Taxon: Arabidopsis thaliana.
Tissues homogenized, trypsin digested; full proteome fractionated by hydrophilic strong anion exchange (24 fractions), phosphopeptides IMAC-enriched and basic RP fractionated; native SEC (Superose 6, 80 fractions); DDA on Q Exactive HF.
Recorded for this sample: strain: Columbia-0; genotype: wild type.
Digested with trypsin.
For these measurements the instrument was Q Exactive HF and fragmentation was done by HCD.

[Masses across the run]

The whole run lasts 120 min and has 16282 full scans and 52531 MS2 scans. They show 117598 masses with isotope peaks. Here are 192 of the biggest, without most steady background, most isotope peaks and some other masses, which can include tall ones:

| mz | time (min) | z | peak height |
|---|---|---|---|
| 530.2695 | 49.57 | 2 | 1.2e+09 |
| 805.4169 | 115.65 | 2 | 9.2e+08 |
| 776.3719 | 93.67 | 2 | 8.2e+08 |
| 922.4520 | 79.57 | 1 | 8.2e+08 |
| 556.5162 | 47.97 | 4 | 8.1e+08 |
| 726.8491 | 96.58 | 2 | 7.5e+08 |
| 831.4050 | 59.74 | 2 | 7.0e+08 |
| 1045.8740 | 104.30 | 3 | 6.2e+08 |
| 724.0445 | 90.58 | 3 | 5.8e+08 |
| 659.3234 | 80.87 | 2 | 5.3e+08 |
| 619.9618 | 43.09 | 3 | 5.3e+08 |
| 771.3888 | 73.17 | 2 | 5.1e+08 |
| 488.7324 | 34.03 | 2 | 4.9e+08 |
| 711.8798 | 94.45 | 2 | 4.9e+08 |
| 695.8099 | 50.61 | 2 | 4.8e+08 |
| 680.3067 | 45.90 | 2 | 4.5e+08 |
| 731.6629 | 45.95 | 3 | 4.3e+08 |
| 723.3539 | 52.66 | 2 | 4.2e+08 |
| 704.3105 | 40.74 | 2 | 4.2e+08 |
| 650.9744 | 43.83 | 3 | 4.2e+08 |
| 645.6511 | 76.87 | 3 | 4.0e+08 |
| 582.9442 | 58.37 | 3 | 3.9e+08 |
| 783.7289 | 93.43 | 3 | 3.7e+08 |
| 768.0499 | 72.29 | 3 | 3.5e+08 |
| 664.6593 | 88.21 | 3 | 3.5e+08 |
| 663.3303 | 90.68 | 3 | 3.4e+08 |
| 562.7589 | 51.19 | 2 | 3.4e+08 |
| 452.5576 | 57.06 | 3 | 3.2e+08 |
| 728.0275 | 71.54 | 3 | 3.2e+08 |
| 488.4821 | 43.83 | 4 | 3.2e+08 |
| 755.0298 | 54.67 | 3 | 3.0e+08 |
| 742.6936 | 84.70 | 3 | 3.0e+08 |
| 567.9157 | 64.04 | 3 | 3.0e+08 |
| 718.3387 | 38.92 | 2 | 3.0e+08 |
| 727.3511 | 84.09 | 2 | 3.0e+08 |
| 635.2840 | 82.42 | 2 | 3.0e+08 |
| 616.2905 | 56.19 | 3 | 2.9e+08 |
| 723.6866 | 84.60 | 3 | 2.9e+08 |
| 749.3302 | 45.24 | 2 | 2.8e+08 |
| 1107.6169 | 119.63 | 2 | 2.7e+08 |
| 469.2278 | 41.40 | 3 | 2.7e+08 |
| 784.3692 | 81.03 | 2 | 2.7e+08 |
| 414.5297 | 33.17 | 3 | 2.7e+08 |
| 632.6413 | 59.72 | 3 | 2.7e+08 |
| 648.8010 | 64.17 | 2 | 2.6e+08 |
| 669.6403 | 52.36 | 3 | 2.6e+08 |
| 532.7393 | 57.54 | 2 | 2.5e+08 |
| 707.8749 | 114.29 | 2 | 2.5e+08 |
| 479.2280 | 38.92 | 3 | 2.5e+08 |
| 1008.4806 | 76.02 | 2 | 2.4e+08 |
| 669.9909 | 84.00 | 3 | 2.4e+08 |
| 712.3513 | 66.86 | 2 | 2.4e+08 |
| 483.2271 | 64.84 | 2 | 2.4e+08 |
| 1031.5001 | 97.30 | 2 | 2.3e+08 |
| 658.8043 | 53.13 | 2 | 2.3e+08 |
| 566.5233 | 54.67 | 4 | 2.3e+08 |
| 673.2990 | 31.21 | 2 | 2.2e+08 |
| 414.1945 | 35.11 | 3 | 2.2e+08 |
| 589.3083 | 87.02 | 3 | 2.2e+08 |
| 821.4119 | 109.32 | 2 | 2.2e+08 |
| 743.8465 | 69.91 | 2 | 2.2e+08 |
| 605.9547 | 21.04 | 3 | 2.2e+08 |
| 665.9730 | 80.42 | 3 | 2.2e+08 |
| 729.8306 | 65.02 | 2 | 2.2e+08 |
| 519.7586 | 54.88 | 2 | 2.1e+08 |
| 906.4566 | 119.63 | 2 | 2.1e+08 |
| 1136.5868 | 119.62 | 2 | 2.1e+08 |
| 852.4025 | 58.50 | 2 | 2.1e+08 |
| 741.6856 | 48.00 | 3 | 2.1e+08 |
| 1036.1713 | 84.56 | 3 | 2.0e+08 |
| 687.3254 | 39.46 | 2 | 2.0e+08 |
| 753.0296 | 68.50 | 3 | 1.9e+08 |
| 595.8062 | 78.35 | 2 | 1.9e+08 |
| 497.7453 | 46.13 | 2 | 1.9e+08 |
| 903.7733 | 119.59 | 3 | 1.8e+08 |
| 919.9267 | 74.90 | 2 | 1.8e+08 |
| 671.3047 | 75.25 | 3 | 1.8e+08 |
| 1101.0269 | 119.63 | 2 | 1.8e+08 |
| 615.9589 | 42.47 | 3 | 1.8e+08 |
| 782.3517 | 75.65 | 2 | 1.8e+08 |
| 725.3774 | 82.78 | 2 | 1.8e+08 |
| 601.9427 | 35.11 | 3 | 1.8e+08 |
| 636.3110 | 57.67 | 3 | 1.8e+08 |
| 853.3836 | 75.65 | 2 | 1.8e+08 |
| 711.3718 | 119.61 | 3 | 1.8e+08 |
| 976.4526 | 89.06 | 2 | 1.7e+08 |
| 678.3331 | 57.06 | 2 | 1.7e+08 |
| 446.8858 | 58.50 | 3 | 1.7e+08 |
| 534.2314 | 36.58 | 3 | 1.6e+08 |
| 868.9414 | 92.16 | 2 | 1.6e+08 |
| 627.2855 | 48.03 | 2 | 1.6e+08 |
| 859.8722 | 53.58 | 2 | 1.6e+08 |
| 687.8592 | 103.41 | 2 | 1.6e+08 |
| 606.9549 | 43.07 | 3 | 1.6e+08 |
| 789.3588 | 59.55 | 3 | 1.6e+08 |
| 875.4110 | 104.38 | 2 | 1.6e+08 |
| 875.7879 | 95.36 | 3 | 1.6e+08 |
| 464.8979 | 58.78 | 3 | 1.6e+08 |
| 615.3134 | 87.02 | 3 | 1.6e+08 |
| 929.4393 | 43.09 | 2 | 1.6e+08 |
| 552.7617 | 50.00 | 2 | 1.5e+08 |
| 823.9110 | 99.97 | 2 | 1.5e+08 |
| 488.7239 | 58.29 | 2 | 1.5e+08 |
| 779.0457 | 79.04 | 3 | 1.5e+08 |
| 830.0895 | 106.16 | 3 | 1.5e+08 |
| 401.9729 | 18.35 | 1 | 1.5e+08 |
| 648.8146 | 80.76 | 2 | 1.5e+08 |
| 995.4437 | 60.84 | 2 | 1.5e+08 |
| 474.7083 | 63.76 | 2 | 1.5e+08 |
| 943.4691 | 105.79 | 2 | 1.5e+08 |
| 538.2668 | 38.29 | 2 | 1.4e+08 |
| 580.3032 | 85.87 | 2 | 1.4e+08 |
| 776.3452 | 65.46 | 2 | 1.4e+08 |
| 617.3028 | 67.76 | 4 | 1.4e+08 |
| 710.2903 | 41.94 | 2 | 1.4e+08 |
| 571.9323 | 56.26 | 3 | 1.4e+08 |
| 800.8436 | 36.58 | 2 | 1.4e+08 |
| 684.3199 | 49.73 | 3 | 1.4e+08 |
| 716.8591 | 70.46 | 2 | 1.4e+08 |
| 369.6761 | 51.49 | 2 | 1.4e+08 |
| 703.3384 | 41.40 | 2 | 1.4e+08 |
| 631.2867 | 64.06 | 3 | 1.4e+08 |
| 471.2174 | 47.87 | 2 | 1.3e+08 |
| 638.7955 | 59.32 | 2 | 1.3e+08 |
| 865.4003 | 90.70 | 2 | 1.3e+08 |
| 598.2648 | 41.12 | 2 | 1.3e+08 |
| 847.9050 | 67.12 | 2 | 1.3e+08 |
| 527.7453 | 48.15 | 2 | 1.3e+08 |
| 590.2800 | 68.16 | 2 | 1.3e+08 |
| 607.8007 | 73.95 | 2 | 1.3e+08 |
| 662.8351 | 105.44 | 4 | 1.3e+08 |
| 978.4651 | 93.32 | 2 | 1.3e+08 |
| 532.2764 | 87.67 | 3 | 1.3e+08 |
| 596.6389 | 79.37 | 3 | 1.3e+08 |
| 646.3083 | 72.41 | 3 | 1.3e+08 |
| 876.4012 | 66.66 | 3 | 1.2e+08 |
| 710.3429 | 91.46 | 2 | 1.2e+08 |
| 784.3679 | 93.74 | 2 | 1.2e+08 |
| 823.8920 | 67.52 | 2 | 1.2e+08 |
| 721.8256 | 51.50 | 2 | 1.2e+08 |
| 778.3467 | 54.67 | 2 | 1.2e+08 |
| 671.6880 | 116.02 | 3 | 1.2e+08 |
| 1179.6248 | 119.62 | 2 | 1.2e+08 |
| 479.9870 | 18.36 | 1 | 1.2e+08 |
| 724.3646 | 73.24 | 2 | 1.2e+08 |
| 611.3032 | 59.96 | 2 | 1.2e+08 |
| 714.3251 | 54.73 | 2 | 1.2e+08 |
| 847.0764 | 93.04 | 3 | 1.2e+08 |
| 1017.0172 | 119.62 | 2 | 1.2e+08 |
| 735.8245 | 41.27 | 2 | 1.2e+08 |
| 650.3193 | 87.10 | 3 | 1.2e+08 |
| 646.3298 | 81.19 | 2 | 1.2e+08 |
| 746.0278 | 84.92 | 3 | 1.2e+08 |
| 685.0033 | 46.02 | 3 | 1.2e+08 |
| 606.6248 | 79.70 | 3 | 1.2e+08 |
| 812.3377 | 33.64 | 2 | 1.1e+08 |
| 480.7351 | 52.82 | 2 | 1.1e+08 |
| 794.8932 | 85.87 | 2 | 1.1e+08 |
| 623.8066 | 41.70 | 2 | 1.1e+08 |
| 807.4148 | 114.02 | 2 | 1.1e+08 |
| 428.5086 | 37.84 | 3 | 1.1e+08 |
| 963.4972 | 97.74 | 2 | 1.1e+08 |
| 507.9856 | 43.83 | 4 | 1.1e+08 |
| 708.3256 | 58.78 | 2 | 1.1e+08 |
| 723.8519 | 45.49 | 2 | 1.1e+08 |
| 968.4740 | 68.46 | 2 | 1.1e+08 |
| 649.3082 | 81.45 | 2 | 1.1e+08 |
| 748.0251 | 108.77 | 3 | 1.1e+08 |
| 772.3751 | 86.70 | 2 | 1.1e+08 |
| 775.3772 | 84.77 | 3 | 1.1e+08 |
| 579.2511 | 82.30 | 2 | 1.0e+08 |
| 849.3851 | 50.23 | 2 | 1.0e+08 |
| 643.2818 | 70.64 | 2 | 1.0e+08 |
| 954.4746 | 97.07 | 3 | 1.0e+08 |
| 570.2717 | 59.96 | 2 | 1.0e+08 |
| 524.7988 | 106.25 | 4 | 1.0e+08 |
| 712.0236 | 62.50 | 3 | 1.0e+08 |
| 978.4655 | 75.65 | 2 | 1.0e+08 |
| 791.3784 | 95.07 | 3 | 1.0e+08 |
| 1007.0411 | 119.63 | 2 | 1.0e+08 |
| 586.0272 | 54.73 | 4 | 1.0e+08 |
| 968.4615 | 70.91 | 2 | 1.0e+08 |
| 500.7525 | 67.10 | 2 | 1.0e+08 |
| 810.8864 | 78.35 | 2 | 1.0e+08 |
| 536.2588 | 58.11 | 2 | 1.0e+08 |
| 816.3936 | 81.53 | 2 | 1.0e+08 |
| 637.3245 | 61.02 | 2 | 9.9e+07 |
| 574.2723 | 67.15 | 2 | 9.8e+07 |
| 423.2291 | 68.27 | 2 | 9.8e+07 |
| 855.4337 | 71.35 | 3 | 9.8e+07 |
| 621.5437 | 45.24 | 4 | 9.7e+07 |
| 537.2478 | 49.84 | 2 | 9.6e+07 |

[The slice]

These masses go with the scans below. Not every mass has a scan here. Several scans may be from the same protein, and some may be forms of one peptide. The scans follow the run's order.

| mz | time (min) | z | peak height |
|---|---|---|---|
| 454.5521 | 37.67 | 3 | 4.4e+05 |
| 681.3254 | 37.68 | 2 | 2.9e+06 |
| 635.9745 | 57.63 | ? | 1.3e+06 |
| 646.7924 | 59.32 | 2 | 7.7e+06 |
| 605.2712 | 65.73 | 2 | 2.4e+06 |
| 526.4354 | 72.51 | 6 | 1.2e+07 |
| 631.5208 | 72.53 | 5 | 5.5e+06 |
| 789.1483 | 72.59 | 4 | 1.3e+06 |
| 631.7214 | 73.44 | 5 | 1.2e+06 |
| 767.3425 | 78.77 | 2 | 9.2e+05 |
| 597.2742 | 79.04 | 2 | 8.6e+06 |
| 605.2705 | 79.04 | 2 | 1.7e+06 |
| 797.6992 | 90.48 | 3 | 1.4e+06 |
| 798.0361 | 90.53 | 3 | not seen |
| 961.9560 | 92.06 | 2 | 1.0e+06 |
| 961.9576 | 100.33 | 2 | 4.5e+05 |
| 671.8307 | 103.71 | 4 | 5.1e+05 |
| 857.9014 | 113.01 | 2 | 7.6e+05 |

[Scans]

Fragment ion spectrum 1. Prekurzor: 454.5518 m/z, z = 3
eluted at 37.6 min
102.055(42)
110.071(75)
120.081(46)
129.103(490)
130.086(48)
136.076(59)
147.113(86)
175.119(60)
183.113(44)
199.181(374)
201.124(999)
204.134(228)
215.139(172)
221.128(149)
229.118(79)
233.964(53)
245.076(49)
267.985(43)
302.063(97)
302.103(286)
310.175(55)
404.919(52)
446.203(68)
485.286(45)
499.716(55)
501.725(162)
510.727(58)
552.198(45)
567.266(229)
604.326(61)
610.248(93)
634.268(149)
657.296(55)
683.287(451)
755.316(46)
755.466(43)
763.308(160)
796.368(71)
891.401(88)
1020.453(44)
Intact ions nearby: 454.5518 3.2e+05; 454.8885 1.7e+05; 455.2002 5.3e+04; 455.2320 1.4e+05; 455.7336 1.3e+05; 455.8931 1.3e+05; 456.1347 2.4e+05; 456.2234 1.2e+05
Peak assignments: 147.113 = y1+ +K, 204.134 = y2+ +G, 634.268 = y6+, 763.308 = y7+ +E, 891.401 = y8+ +K, 446.203 = y8++, 1020.453 = y9+ +E, 510.727 = y9++, 567.266 = y10++ +L, 229.118 = b2+ +DL, 129.103 = y1-H2O+, 130.086 = y1-NH3+, 501.725 = y9-H2O++, 201.124 = a2+, 245.076 = ED internal, 102.055 = Imm-E
Proposed sequence: DLLEKEGEEDGK (confidence 0.99)

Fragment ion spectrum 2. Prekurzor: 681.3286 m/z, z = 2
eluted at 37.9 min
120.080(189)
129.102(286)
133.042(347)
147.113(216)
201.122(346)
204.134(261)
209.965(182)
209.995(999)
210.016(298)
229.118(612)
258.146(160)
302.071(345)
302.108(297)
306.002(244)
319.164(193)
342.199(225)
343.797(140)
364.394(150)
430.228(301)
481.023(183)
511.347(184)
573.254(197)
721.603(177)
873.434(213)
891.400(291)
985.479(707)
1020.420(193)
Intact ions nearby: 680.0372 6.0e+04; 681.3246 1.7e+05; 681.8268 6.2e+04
The same neutral mass as scan 1, at another charge and at about the same time. Recurring here: that scan's b2+, y1+, y2+ and y8+.
Peak assignments: 147.113 = y1+ +K, 204.134 = y2+ +G, 319.164 = y3+ +D, 891.400 = y8+, 229.118 = b2+ +DL, 342.199 = b3+ +L, 129.102 = y1-H2O+, 201.122 = a2+
Proposed sequence: DLLEKEGEEDGK (confidence 0.90)

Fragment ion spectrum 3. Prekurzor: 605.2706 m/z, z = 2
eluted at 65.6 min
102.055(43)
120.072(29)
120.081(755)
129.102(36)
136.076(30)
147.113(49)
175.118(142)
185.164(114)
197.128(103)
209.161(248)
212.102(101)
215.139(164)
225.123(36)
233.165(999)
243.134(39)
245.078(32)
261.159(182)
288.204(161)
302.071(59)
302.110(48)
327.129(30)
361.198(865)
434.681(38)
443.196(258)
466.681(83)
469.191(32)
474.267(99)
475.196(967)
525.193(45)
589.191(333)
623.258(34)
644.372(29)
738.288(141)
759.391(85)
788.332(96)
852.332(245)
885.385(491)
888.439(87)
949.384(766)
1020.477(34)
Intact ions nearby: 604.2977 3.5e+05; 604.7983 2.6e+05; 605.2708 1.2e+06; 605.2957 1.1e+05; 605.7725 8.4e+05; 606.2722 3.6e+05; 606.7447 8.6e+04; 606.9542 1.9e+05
Peak assignments: 175.118 = y1+ +R, 361.198 = y2+ +W, 623.258 = y4+ +M[Oxidation]D, 738.288 = y5+ +D, 852.332 = y6+ +N, 949.384 = y7+ +P, 475.196 = y7++, 261.159 = b2+ +FL, 788.332 = y6-CH4SO+, 885.385 = y7-CH4SO+, 443.196 = y7-CH4SO++, 466.681 = y7-NH3++, 233.165 = a2+, 212.102 = PN internal, 327.129 = PND internal, 589.191 = PNDM[Oxidation]D internal, 120.081 = Imm-F
Proposed sequence: FLPNDM[Oxidation]DWR (confidence 0.99)

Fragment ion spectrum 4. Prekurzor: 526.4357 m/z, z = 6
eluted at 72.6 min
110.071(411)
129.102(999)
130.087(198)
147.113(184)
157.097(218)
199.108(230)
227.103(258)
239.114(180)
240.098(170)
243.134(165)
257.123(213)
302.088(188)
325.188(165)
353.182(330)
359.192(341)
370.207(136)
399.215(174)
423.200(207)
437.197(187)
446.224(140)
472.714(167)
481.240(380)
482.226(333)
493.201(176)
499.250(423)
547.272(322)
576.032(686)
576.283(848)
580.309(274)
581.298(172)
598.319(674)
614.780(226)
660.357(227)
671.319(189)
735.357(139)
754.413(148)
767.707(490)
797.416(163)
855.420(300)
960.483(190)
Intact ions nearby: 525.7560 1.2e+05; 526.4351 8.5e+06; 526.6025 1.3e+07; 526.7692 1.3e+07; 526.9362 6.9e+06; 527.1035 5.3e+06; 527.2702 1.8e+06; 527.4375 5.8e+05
Peak assignments: 147.113 = y1+ +K, 359.192 = y3+ +PD, 446.224 = y4+ +S, 547.272 = y5+ +T, 660.357 = y6+ +L, 797.416 = y7+ +H, 399.215 = y7++, 960.483 = y8+ +Y, 855.420 = y15++, 735.357 = y19+++, 767.707 = y20+++ +P, 257.123 = b2+ +QQ, 370.207 = b3+ +I, 499.250 = b4+ +E, 598.319 = b5+ +V, 754.413 = b7+ +VG, 129.102 = y1-H2O+, 130.087 = y1-NH3+, 239.114 = b2-H2O+, 240.098 = b2-NH3+, 353.182 = b3-NH3+, 481.240 = b4-H2O+, 482.226 = b4-NH3+, 580.309 = b5-H2O+, 581.298 = b5-NH3+, 157.097 = VG internal, 199.108 = PE-CO internal, 227.103 = PE internal, 243.134 = IE internal, 493.201 = PEEH internal, 110.071 = Imm-H
Proposed sequence: QQIEVVGVPEEHVSGHAFHLYHLTSPDK (confidence 0.99)

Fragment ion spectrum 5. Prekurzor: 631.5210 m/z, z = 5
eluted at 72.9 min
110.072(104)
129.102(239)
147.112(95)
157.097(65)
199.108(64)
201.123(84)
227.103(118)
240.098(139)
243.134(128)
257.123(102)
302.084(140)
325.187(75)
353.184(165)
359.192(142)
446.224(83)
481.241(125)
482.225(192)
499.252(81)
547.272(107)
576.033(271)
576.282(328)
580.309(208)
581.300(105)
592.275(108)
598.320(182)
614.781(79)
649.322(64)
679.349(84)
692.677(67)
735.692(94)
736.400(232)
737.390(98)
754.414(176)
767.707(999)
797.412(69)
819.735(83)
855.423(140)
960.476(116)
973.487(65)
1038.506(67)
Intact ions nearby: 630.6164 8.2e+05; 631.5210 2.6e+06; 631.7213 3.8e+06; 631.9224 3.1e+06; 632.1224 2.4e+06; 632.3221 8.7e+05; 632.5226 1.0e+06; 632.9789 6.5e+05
Same neutral mass as scan 4, at another charge and at about the same time. The peaks in common include scan 4's y1+, y3+, y4+, y5+, y7+, y8+, y15++ and y20+++.
Peak assignments: 147.112 = y1+ +K, 359.192 = y3+ +PD, 446.224 = y4+ +S, 547.272 = y5+ +T, 797.412 = y7+ +HL, 960.476 = y8+ +Y, 679.349 = y11++ +FHL, 855.423 = y15++, 973.487 = y17++ +HV, 649.322 = y17+++, 767.707 = y20+++ +PEE, 819.735 = y22+++ +GV, 257.123 = b2+ +QQ, 499.252 = b4+ +IE, 598.320 = b5+ +V, 754.414 = b7+ +VG, 129.102 = y1-H2O+, 240.098 = b2-NH3+, 353.184 = b3-NH3+, 481.241 = b4-H2O+, 482.225 = b4-NH3+, 580.309 = b5-H2O+, 736.400 = b7-H2O+, 737.390 = b7-NH3+, 157.097 = VG internal, 199.108 = PE-CO internal, 227.103 = PE internal, 243.134 = IE internal, 592.275 = PEEHV internal, 110.072 = Imm-H
Proposed sequence: QQIEVVGVPEEHVSGHAFHLYHLTSPDK (confidence 0.99)

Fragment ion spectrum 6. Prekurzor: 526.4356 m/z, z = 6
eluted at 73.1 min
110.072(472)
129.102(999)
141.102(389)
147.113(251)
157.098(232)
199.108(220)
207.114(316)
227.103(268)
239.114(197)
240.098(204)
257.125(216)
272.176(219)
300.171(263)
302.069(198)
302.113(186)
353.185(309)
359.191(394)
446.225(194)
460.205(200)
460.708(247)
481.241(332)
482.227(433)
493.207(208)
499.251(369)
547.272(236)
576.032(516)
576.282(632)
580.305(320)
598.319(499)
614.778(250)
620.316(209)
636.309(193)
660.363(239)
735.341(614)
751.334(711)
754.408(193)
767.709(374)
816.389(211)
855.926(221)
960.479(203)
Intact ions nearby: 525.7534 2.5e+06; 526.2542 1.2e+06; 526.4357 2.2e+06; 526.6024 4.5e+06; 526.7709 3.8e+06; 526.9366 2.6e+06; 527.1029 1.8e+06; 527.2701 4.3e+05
Same precursor as scan 4. The peaks in common include that scan's b5+, b7+, y1+, y3+, y4+, y5+, y8+ and y20+++.
Peak assignments: 147.113 = y1+ +K, 359.191 = y3+ +PD, 446.225 = y4+ +S, 547.272 = y5+ +T, 960.479 = y8+ +YHL, 767.709 = y20+++, 257.125 = b2+ +QQ, 499.251 = b4+ +IE, 598.319 = b5+ +V, 754.408 = b7+ +VG, 129.102 = y1-H2O+, 239.114 = b2-H2O+, 240.098 = b2-NH3+, 353.185 = b3-NH3+, 481.241 = b4-H2O+, 482.227 = b4-NH3+, 580.305 = b5-H2O+, 157.098 = VG internal, 199.108 = PE-CO internal, 227.103 = PE internal, 493.207 = PEEH internal, 110.072 = Imm-H
Proposed sequence: QQIEVVGVPEEHVSGHAFHLYHLTSPDK (confidence 0.90)

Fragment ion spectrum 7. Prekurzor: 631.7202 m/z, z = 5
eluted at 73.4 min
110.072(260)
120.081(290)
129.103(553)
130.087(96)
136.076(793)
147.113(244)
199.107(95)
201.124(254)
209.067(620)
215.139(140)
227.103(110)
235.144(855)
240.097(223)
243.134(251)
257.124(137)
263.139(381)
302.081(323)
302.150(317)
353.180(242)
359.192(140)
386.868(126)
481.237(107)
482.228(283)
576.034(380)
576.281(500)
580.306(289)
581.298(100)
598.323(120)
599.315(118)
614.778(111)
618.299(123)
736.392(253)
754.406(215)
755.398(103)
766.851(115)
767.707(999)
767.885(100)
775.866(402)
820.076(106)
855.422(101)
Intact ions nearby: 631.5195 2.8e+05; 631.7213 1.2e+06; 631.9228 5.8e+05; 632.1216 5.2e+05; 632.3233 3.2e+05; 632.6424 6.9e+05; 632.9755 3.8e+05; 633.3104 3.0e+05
Peak assignments: 147.113 = y1+ +K, 359.192 = y3+ +PD, 855.422 = y15++, 767.707 = y20+++, 257.124 = b2+ +QQ, 598.323 = b5+ +IEV, 754.406 = b7+ +VG, 129.103 = y1-H2O+, 130.087 = y1-NH3+, 240.097 = b2-NH3+, 353.180 = b3-NH3+, 481.237 = b4-H2O+, 482.228 = b4-NH3+, 580.306 = b5-H2O+, 581.298 = b5-NH3+, 736.392 = b7-H2O+, 199.107 = PE-CO internal, 215.139 = LT internal, 227.103 = PE internal, 243.134 = IE internal, 110.072 = Imm-H, 120.081 = Imm-F, 136.076 = Imm-Y
Proposed sequence: QQIEVVGVPEEHVSGHAFHLYHLTSPDK at M+1 (confidence 0.90)

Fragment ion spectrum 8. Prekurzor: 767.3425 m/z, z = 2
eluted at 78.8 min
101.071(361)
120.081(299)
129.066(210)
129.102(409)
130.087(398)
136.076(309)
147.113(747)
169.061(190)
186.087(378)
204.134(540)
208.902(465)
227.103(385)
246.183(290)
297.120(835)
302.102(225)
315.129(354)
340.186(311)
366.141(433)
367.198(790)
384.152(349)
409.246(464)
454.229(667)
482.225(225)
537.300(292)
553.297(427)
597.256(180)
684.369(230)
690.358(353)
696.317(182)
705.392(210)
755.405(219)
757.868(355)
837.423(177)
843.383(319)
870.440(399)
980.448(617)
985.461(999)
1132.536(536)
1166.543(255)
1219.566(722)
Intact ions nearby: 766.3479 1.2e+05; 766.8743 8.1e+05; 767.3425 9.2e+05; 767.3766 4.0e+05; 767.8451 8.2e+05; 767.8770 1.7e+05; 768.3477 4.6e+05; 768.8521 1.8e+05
Peak assignments: 147.113 = y1+ +K, 246.183 = y2+ +V, 409.246 = y3+ +Y, 537.300 = y4+ +Q, 684.369 = y5+ +F, 755.405 = y6+ +A, 870.440 = y7+ +D, 985.461 = y8+ +D, 1132.536 = y9+ +F, 1219.566 = y10+ +S, 315.129 = b3+ +EGQ, 129.102 = y1-H2O+, 130.087 = y1-NH3+, 169.061 = b2-H2O+, 297.120 = b3-H2O+, 384.152 = b4-H2O+, 186.087 = GQ internal, 101.071 = Imm-Q, 120.081 = Imm-F, 136.076 = Imm-Y
Proposed sequence: EGQSFDDAFQYVK (confidence 0.90)

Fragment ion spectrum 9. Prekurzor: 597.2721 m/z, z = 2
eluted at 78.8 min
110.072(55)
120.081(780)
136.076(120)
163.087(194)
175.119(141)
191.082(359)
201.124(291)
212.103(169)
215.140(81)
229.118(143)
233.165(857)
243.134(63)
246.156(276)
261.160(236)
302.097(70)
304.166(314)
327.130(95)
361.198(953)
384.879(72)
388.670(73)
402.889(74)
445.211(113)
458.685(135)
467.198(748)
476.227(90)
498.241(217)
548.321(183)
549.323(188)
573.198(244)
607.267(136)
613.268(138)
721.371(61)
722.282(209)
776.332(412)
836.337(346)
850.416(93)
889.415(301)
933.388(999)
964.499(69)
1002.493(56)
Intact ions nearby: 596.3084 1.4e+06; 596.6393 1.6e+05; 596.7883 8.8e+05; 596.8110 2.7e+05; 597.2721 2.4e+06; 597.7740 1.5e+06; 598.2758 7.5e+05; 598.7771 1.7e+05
Against scan 3, this peptide measures about 16.00 Da lighter. Shared peaks include that scan's b2+, y1+ and y2+. Moved by the same mass, divided by the ion's charge: that scan's y4+ to 607.267, y6+ to 836.337, y7+ to 933.388, y7++ to 467.198.
Peak assignments: 175.119 = y1+ +R, 361.198 = y2+ +W, 476.227 = y3+ +D, 607.267 = y4+ +M, 836.337 = y6+ +ND, 933.388 = y7+ +P, 467.198 = y7++, 261.160 = b2+ +FL, 458.685 = y7-NH3++, 233.165 = a2+, 212.103 = PN internal, 327.130 = PND internal, 573.198 = PNDMD internal, 120.081 = Imm-F
Proposed sequence: FLPNDMDWR (confidence 0.99)

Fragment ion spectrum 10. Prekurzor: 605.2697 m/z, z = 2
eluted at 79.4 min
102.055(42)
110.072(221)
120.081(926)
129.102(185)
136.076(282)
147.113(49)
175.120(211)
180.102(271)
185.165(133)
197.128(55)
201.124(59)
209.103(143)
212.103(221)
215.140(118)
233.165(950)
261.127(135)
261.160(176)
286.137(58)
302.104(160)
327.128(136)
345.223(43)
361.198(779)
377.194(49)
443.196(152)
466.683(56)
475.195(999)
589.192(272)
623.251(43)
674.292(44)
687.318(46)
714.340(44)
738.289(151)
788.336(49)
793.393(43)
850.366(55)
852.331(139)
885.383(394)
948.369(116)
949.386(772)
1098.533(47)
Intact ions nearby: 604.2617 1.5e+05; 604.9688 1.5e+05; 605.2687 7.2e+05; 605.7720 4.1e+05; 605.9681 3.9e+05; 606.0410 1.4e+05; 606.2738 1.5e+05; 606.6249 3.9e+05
The same precursor as scan 3, but 14 min later. The peaks in common include scan 3's b2+, y1+, y2+, y5+, y6+, y7+ and y7++.
Peak assignments: 175.120 = y1+ +R, 361.198 = y2+ +W, 738.289 = y5+ +DM[Oxidation]D, 852.331 = y6+ +N, 949.386 = y7+ +P, 475.195 = y7++, 261.160 = b2+ +FL, 674.292 = y5-CH4SO+, 788.336 = y6-CH4SO+, 885.383 = y7-CH4SO+, 443.196 = y7-CH4SO++, 466.683 = y7-NH3++, 233.165 = a2+, 212.103 = PN internal, 327.128 = PND internal, 589.192 = PNDM[Oxidation]D internal, 120.081 = Imm-F
Proposed sequence: FLPNDM[Oxidation]DWR (confidence 0.99)

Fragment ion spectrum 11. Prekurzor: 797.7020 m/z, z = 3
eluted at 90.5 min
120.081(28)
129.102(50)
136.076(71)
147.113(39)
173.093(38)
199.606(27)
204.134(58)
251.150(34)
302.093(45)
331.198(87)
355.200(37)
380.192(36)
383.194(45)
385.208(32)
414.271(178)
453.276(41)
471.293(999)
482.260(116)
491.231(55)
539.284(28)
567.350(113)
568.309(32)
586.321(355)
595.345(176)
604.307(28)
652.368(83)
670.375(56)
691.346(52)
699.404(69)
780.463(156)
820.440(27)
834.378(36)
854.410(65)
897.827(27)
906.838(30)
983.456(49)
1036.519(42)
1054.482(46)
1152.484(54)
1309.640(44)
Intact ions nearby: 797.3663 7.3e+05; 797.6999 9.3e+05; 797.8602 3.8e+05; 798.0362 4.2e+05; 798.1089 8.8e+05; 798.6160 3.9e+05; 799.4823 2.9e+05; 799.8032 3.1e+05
Peak assignments: 147.113 = y1+ +K, 331.198 = y3+ +PS, 491.231 = y4+ +C[Carbamidomethyl], 604.307 = y5+ +I, 691.346 = y6+ +S, 854.410 = y7+ +Y, 983.456 = y8+ +E, 1054.482 = y9+ +A, 1152.484 = b10+, 129.102 = y1-H2O+, 120.081 = Imm-F, 136.076 = Imm-Y
Proposed sequence: KFLDGEEMSDLAAEYSIC[Carbamidomethyl]PSK at M+1 (confidence 0.90)

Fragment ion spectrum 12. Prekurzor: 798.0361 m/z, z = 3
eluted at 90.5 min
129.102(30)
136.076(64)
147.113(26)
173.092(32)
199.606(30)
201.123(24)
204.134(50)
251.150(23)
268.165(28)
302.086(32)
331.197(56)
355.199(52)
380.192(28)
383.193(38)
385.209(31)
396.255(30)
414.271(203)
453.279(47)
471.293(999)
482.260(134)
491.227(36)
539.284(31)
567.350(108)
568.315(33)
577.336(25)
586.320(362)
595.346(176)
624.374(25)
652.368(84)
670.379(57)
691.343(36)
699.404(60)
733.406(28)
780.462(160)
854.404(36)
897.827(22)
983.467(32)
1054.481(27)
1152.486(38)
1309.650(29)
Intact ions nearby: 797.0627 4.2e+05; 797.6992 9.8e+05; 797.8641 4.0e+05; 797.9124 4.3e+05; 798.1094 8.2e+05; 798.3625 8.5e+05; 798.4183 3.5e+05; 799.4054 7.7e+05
Peak assignments: 147.113 = y1+ +K, 331.197 = y3+ +PS, 491.227 = y4+ +C[Carbamidomethyl], 691.343 = y6+ +SI, 854.404 = y7+ +Y, 1054.481 = y9+ +AE, 1152.486 = b10+, 129.102 = y1-H2O+, 136.076 = Imm-Y
Proposed sequence: KFLDGEEMSDLAAEYSIC[Carbamidomethyl]PSK at M+2 (confidence 0.90)

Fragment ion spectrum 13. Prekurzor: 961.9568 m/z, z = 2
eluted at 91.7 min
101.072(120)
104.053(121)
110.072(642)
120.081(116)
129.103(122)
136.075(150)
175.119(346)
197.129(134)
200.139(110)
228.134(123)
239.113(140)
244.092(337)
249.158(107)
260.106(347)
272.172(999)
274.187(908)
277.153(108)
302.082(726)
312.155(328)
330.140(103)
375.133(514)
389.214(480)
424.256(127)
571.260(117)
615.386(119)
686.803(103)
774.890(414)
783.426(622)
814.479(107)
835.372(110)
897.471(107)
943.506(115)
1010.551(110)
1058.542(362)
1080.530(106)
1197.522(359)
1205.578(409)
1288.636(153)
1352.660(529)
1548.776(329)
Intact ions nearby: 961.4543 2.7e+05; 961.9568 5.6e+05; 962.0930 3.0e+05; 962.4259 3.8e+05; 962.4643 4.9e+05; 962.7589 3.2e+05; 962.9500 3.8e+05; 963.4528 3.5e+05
Peak assignments: 175.119 = y1+ +R, 274.187 = y2+ +V, 389.214 = y3+ +D, 615.386 = y5+ +LI, 814.479 = y7+ +AQ, 1058.542 = y9+ +DE, 1205.578 = y10+ +M[Oxidation], 1352.660 = y11+ +F, 1548.776 = y13+ +PV, 774.890 = y13++, 260.106 = b2+ +MQ, 375.133 = b3+ +D, 571.260 = b5+ +PV, 197.129 = PV internal, 244.092 = QD internal, 312.155 = DPV internal, 101.072 = Imm-Q, 104.053 = Imm-M, 120.081 = Imm-F
Proposed sequence: MQDPVFM[Oxidation]DEAQLIDVR (confidence 0.99)

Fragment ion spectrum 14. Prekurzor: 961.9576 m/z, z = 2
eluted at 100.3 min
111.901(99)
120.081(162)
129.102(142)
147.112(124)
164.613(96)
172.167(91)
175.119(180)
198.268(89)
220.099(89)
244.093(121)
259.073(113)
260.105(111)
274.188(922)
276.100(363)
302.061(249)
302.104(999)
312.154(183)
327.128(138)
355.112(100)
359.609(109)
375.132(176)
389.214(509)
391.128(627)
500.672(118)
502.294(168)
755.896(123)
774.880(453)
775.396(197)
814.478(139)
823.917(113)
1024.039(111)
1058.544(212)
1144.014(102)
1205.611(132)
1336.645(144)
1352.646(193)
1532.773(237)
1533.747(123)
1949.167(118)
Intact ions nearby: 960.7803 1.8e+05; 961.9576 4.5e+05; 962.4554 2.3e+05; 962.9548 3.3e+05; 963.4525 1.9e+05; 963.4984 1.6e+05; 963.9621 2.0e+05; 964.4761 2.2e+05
Same precursor as scan 13, but 9 min later. A modification may sit on another residue here, which would move the fragments between the two sites. Shared peaks include that scan's y1+, y2+, y3+, y7+ and y9+.
Peak assignments: 175.119 = y1+ +R, 274.188 = y2+ +V, 389.214 = y3+ +D, 502.294 = y4+ +I, 814.478 = y7+ +AQL, 1058.544 = y9+ +DE, 1336.645 = y11+ +FM, 1532.773 = y13+ +PV, 276.100 = b2+ +M[Oxidation]Q, 391.128 = b3+ +D, 259.073 = b2-NH3+, 327.128 = b3-CH4SO+, 244.093 = QD internal, 312.154 = DPV internal, 120.081 = Imm-F
Proposed sequence: M[Oxidation]QDPVFMDEAQLIDVR (confidence 0.95)

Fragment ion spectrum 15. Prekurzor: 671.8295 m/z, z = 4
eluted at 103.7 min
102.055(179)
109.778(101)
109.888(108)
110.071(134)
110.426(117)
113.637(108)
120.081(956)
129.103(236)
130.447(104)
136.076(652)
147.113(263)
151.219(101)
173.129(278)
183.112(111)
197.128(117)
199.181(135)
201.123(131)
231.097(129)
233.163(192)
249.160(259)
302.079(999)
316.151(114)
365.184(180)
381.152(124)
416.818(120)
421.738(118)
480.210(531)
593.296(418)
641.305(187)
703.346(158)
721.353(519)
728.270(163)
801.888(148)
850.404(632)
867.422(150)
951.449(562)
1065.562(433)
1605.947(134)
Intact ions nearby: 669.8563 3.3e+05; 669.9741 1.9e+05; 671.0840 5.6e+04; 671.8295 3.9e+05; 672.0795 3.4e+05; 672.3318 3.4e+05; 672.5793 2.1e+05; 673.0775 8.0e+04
Peak assignments: 147.113 = y1+ +K, 365.184 = y3+ +SM, 480.210 = y4+ +D, 593.296 = y5+ +L, 721.353 = y6+ +Q, 850.404 = y7+ +E, 951.449 = y8+ +T, 641.305 = b5+, 703.346 = b11++, 867.422 = b15++, 129.103 = y1-H2O+, 801.888 = b14-H2O++, 233.163 = a2+, 173.129 = SL-CO internal, 183.112 = SL-H2O internal, 201.123 = SL internal, 231.097 = TE internal, 316.151 = LDS internal, 381.152 = HNE internal, 102.055 = Imm-E, 110.071 = Imm-H, 120.081 = Imm-F
Proposed sequence: IFHNELKDFFNAGSLTEQLDSMK (confidence 0.90)

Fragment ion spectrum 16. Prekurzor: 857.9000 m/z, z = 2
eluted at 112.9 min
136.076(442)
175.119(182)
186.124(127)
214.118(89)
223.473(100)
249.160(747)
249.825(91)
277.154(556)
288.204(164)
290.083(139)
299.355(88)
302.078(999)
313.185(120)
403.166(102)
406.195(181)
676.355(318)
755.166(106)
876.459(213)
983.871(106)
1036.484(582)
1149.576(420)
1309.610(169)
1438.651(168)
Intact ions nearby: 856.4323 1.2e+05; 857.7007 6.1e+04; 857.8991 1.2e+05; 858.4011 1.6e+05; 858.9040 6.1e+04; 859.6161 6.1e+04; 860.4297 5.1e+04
Peak assignments: 175.119 = y1+ +R, 288.204 = y2+ +L, 676.355 = y5+ +MQE, 876.459 = y7+ +SL, 1036.484 = y8+ +C[Carbamidomethyl], 1149.576 = y9+ +L, 1309.610 = y10+ +C[Carbamidomethyl], 1438.651 = y11+ +E, 277.154 = b2+ +YL, 406.195 = b3+ +E, 249.160 = a2+, 290.083 = EC[Carbamidomethyl] internal, 403.166 = LEC[Carbamidomethyl] internal, 136.076 = Imm-Y
Proposed sequence: YLEC[Carbamidomethyl]LC[Carbamidomethyl]SLMQELR (confidence 0.99)

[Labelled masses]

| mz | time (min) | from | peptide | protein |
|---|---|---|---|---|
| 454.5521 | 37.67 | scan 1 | DLLEKEGEEDGK | GWD3 |
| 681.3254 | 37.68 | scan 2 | DLLEKEGEEDGK | GWD3 |
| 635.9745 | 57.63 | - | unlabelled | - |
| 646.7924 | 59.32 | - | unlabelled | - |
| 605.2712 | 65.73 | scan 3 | FLPNDM[Oxidation]DWR | K19E20.8 |
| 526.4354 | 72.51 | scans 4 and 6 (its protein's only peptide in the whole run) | QQIEVVGVPEEHVSGHAFHLYHLTSPDK | DAPB2 (rests on one peptide) |
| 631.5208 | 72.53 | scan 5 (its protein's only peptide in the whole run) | QQIEVVGVPEEHVSGHAFHLYHLTSPDK | DAPB2 (rests on one peptide) |
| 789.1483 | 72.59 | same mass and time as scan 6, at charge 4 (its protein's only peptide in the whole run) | QQIEVVGVPEEHVSGHAFHLYHLTSPDK | DAPB2 (rests on one peptide) |
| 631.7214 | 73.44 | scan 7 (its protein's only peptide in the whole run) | QQIEVVGVPEEHVSGHAFHLYHLTSPDK at M+1 | DAPB2 (rests on one peptide) |
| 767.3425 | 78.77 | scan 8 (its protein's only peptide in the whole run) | EGQSFDDAFQYVK | MKP1 (rests on one peptide) |
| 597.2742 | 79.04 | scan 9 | FLPNDMDWR | K19E20.8 |
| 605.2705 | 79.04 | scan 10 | FLPNDM[Oxidation]DWR | K19E20.8 |
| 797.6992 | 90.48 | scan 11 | KFLDGEEMSDLAAEYSIC[Carbamidomethyl]PSK at M+1 | At5g19370 |
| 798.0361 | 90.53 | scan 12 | KFLDGEEMSDLAAEYSIC[Carbamidomethyl]PSK at M+2 | At5g19370 |
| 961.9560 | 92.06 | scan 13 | MQDPVFM[Oxidation]DEAQLIDVR | At5g19370 |
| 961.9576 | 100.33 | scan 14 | M[Oxidation]QDPVFMDEAQLIDVR | At5g19370 |
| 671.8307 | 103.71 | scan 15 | IFHNELKDFFNAGSLTEQLDSMK | GWD3 |
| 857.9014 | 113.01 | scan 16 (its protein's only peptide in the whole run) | YLEC[Carbamidomethyl]LC[Carbamidomethyl]SLMQELR | Phospholipase-like protein (PEARLI 4) family protein (A0A5S9XYT3) (rests on one peptide) |

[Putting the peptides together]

- Scans 1, 2 and 15: 2 peptides of Phosphoglucan, water dikinase, chloroplastic (GWD3, Q6ZY51). These scans cover residues 427-449 and 600-611 of its 1196 residues.
- Scans 11, 12, 13 and 14: 2 peptides of Rhodanese-like/PpiC domain-containing protein 12, chloroplastic (At5g19370, Q93WI0). These scans cover residues 117-137 and 200-215 of its 299 residues.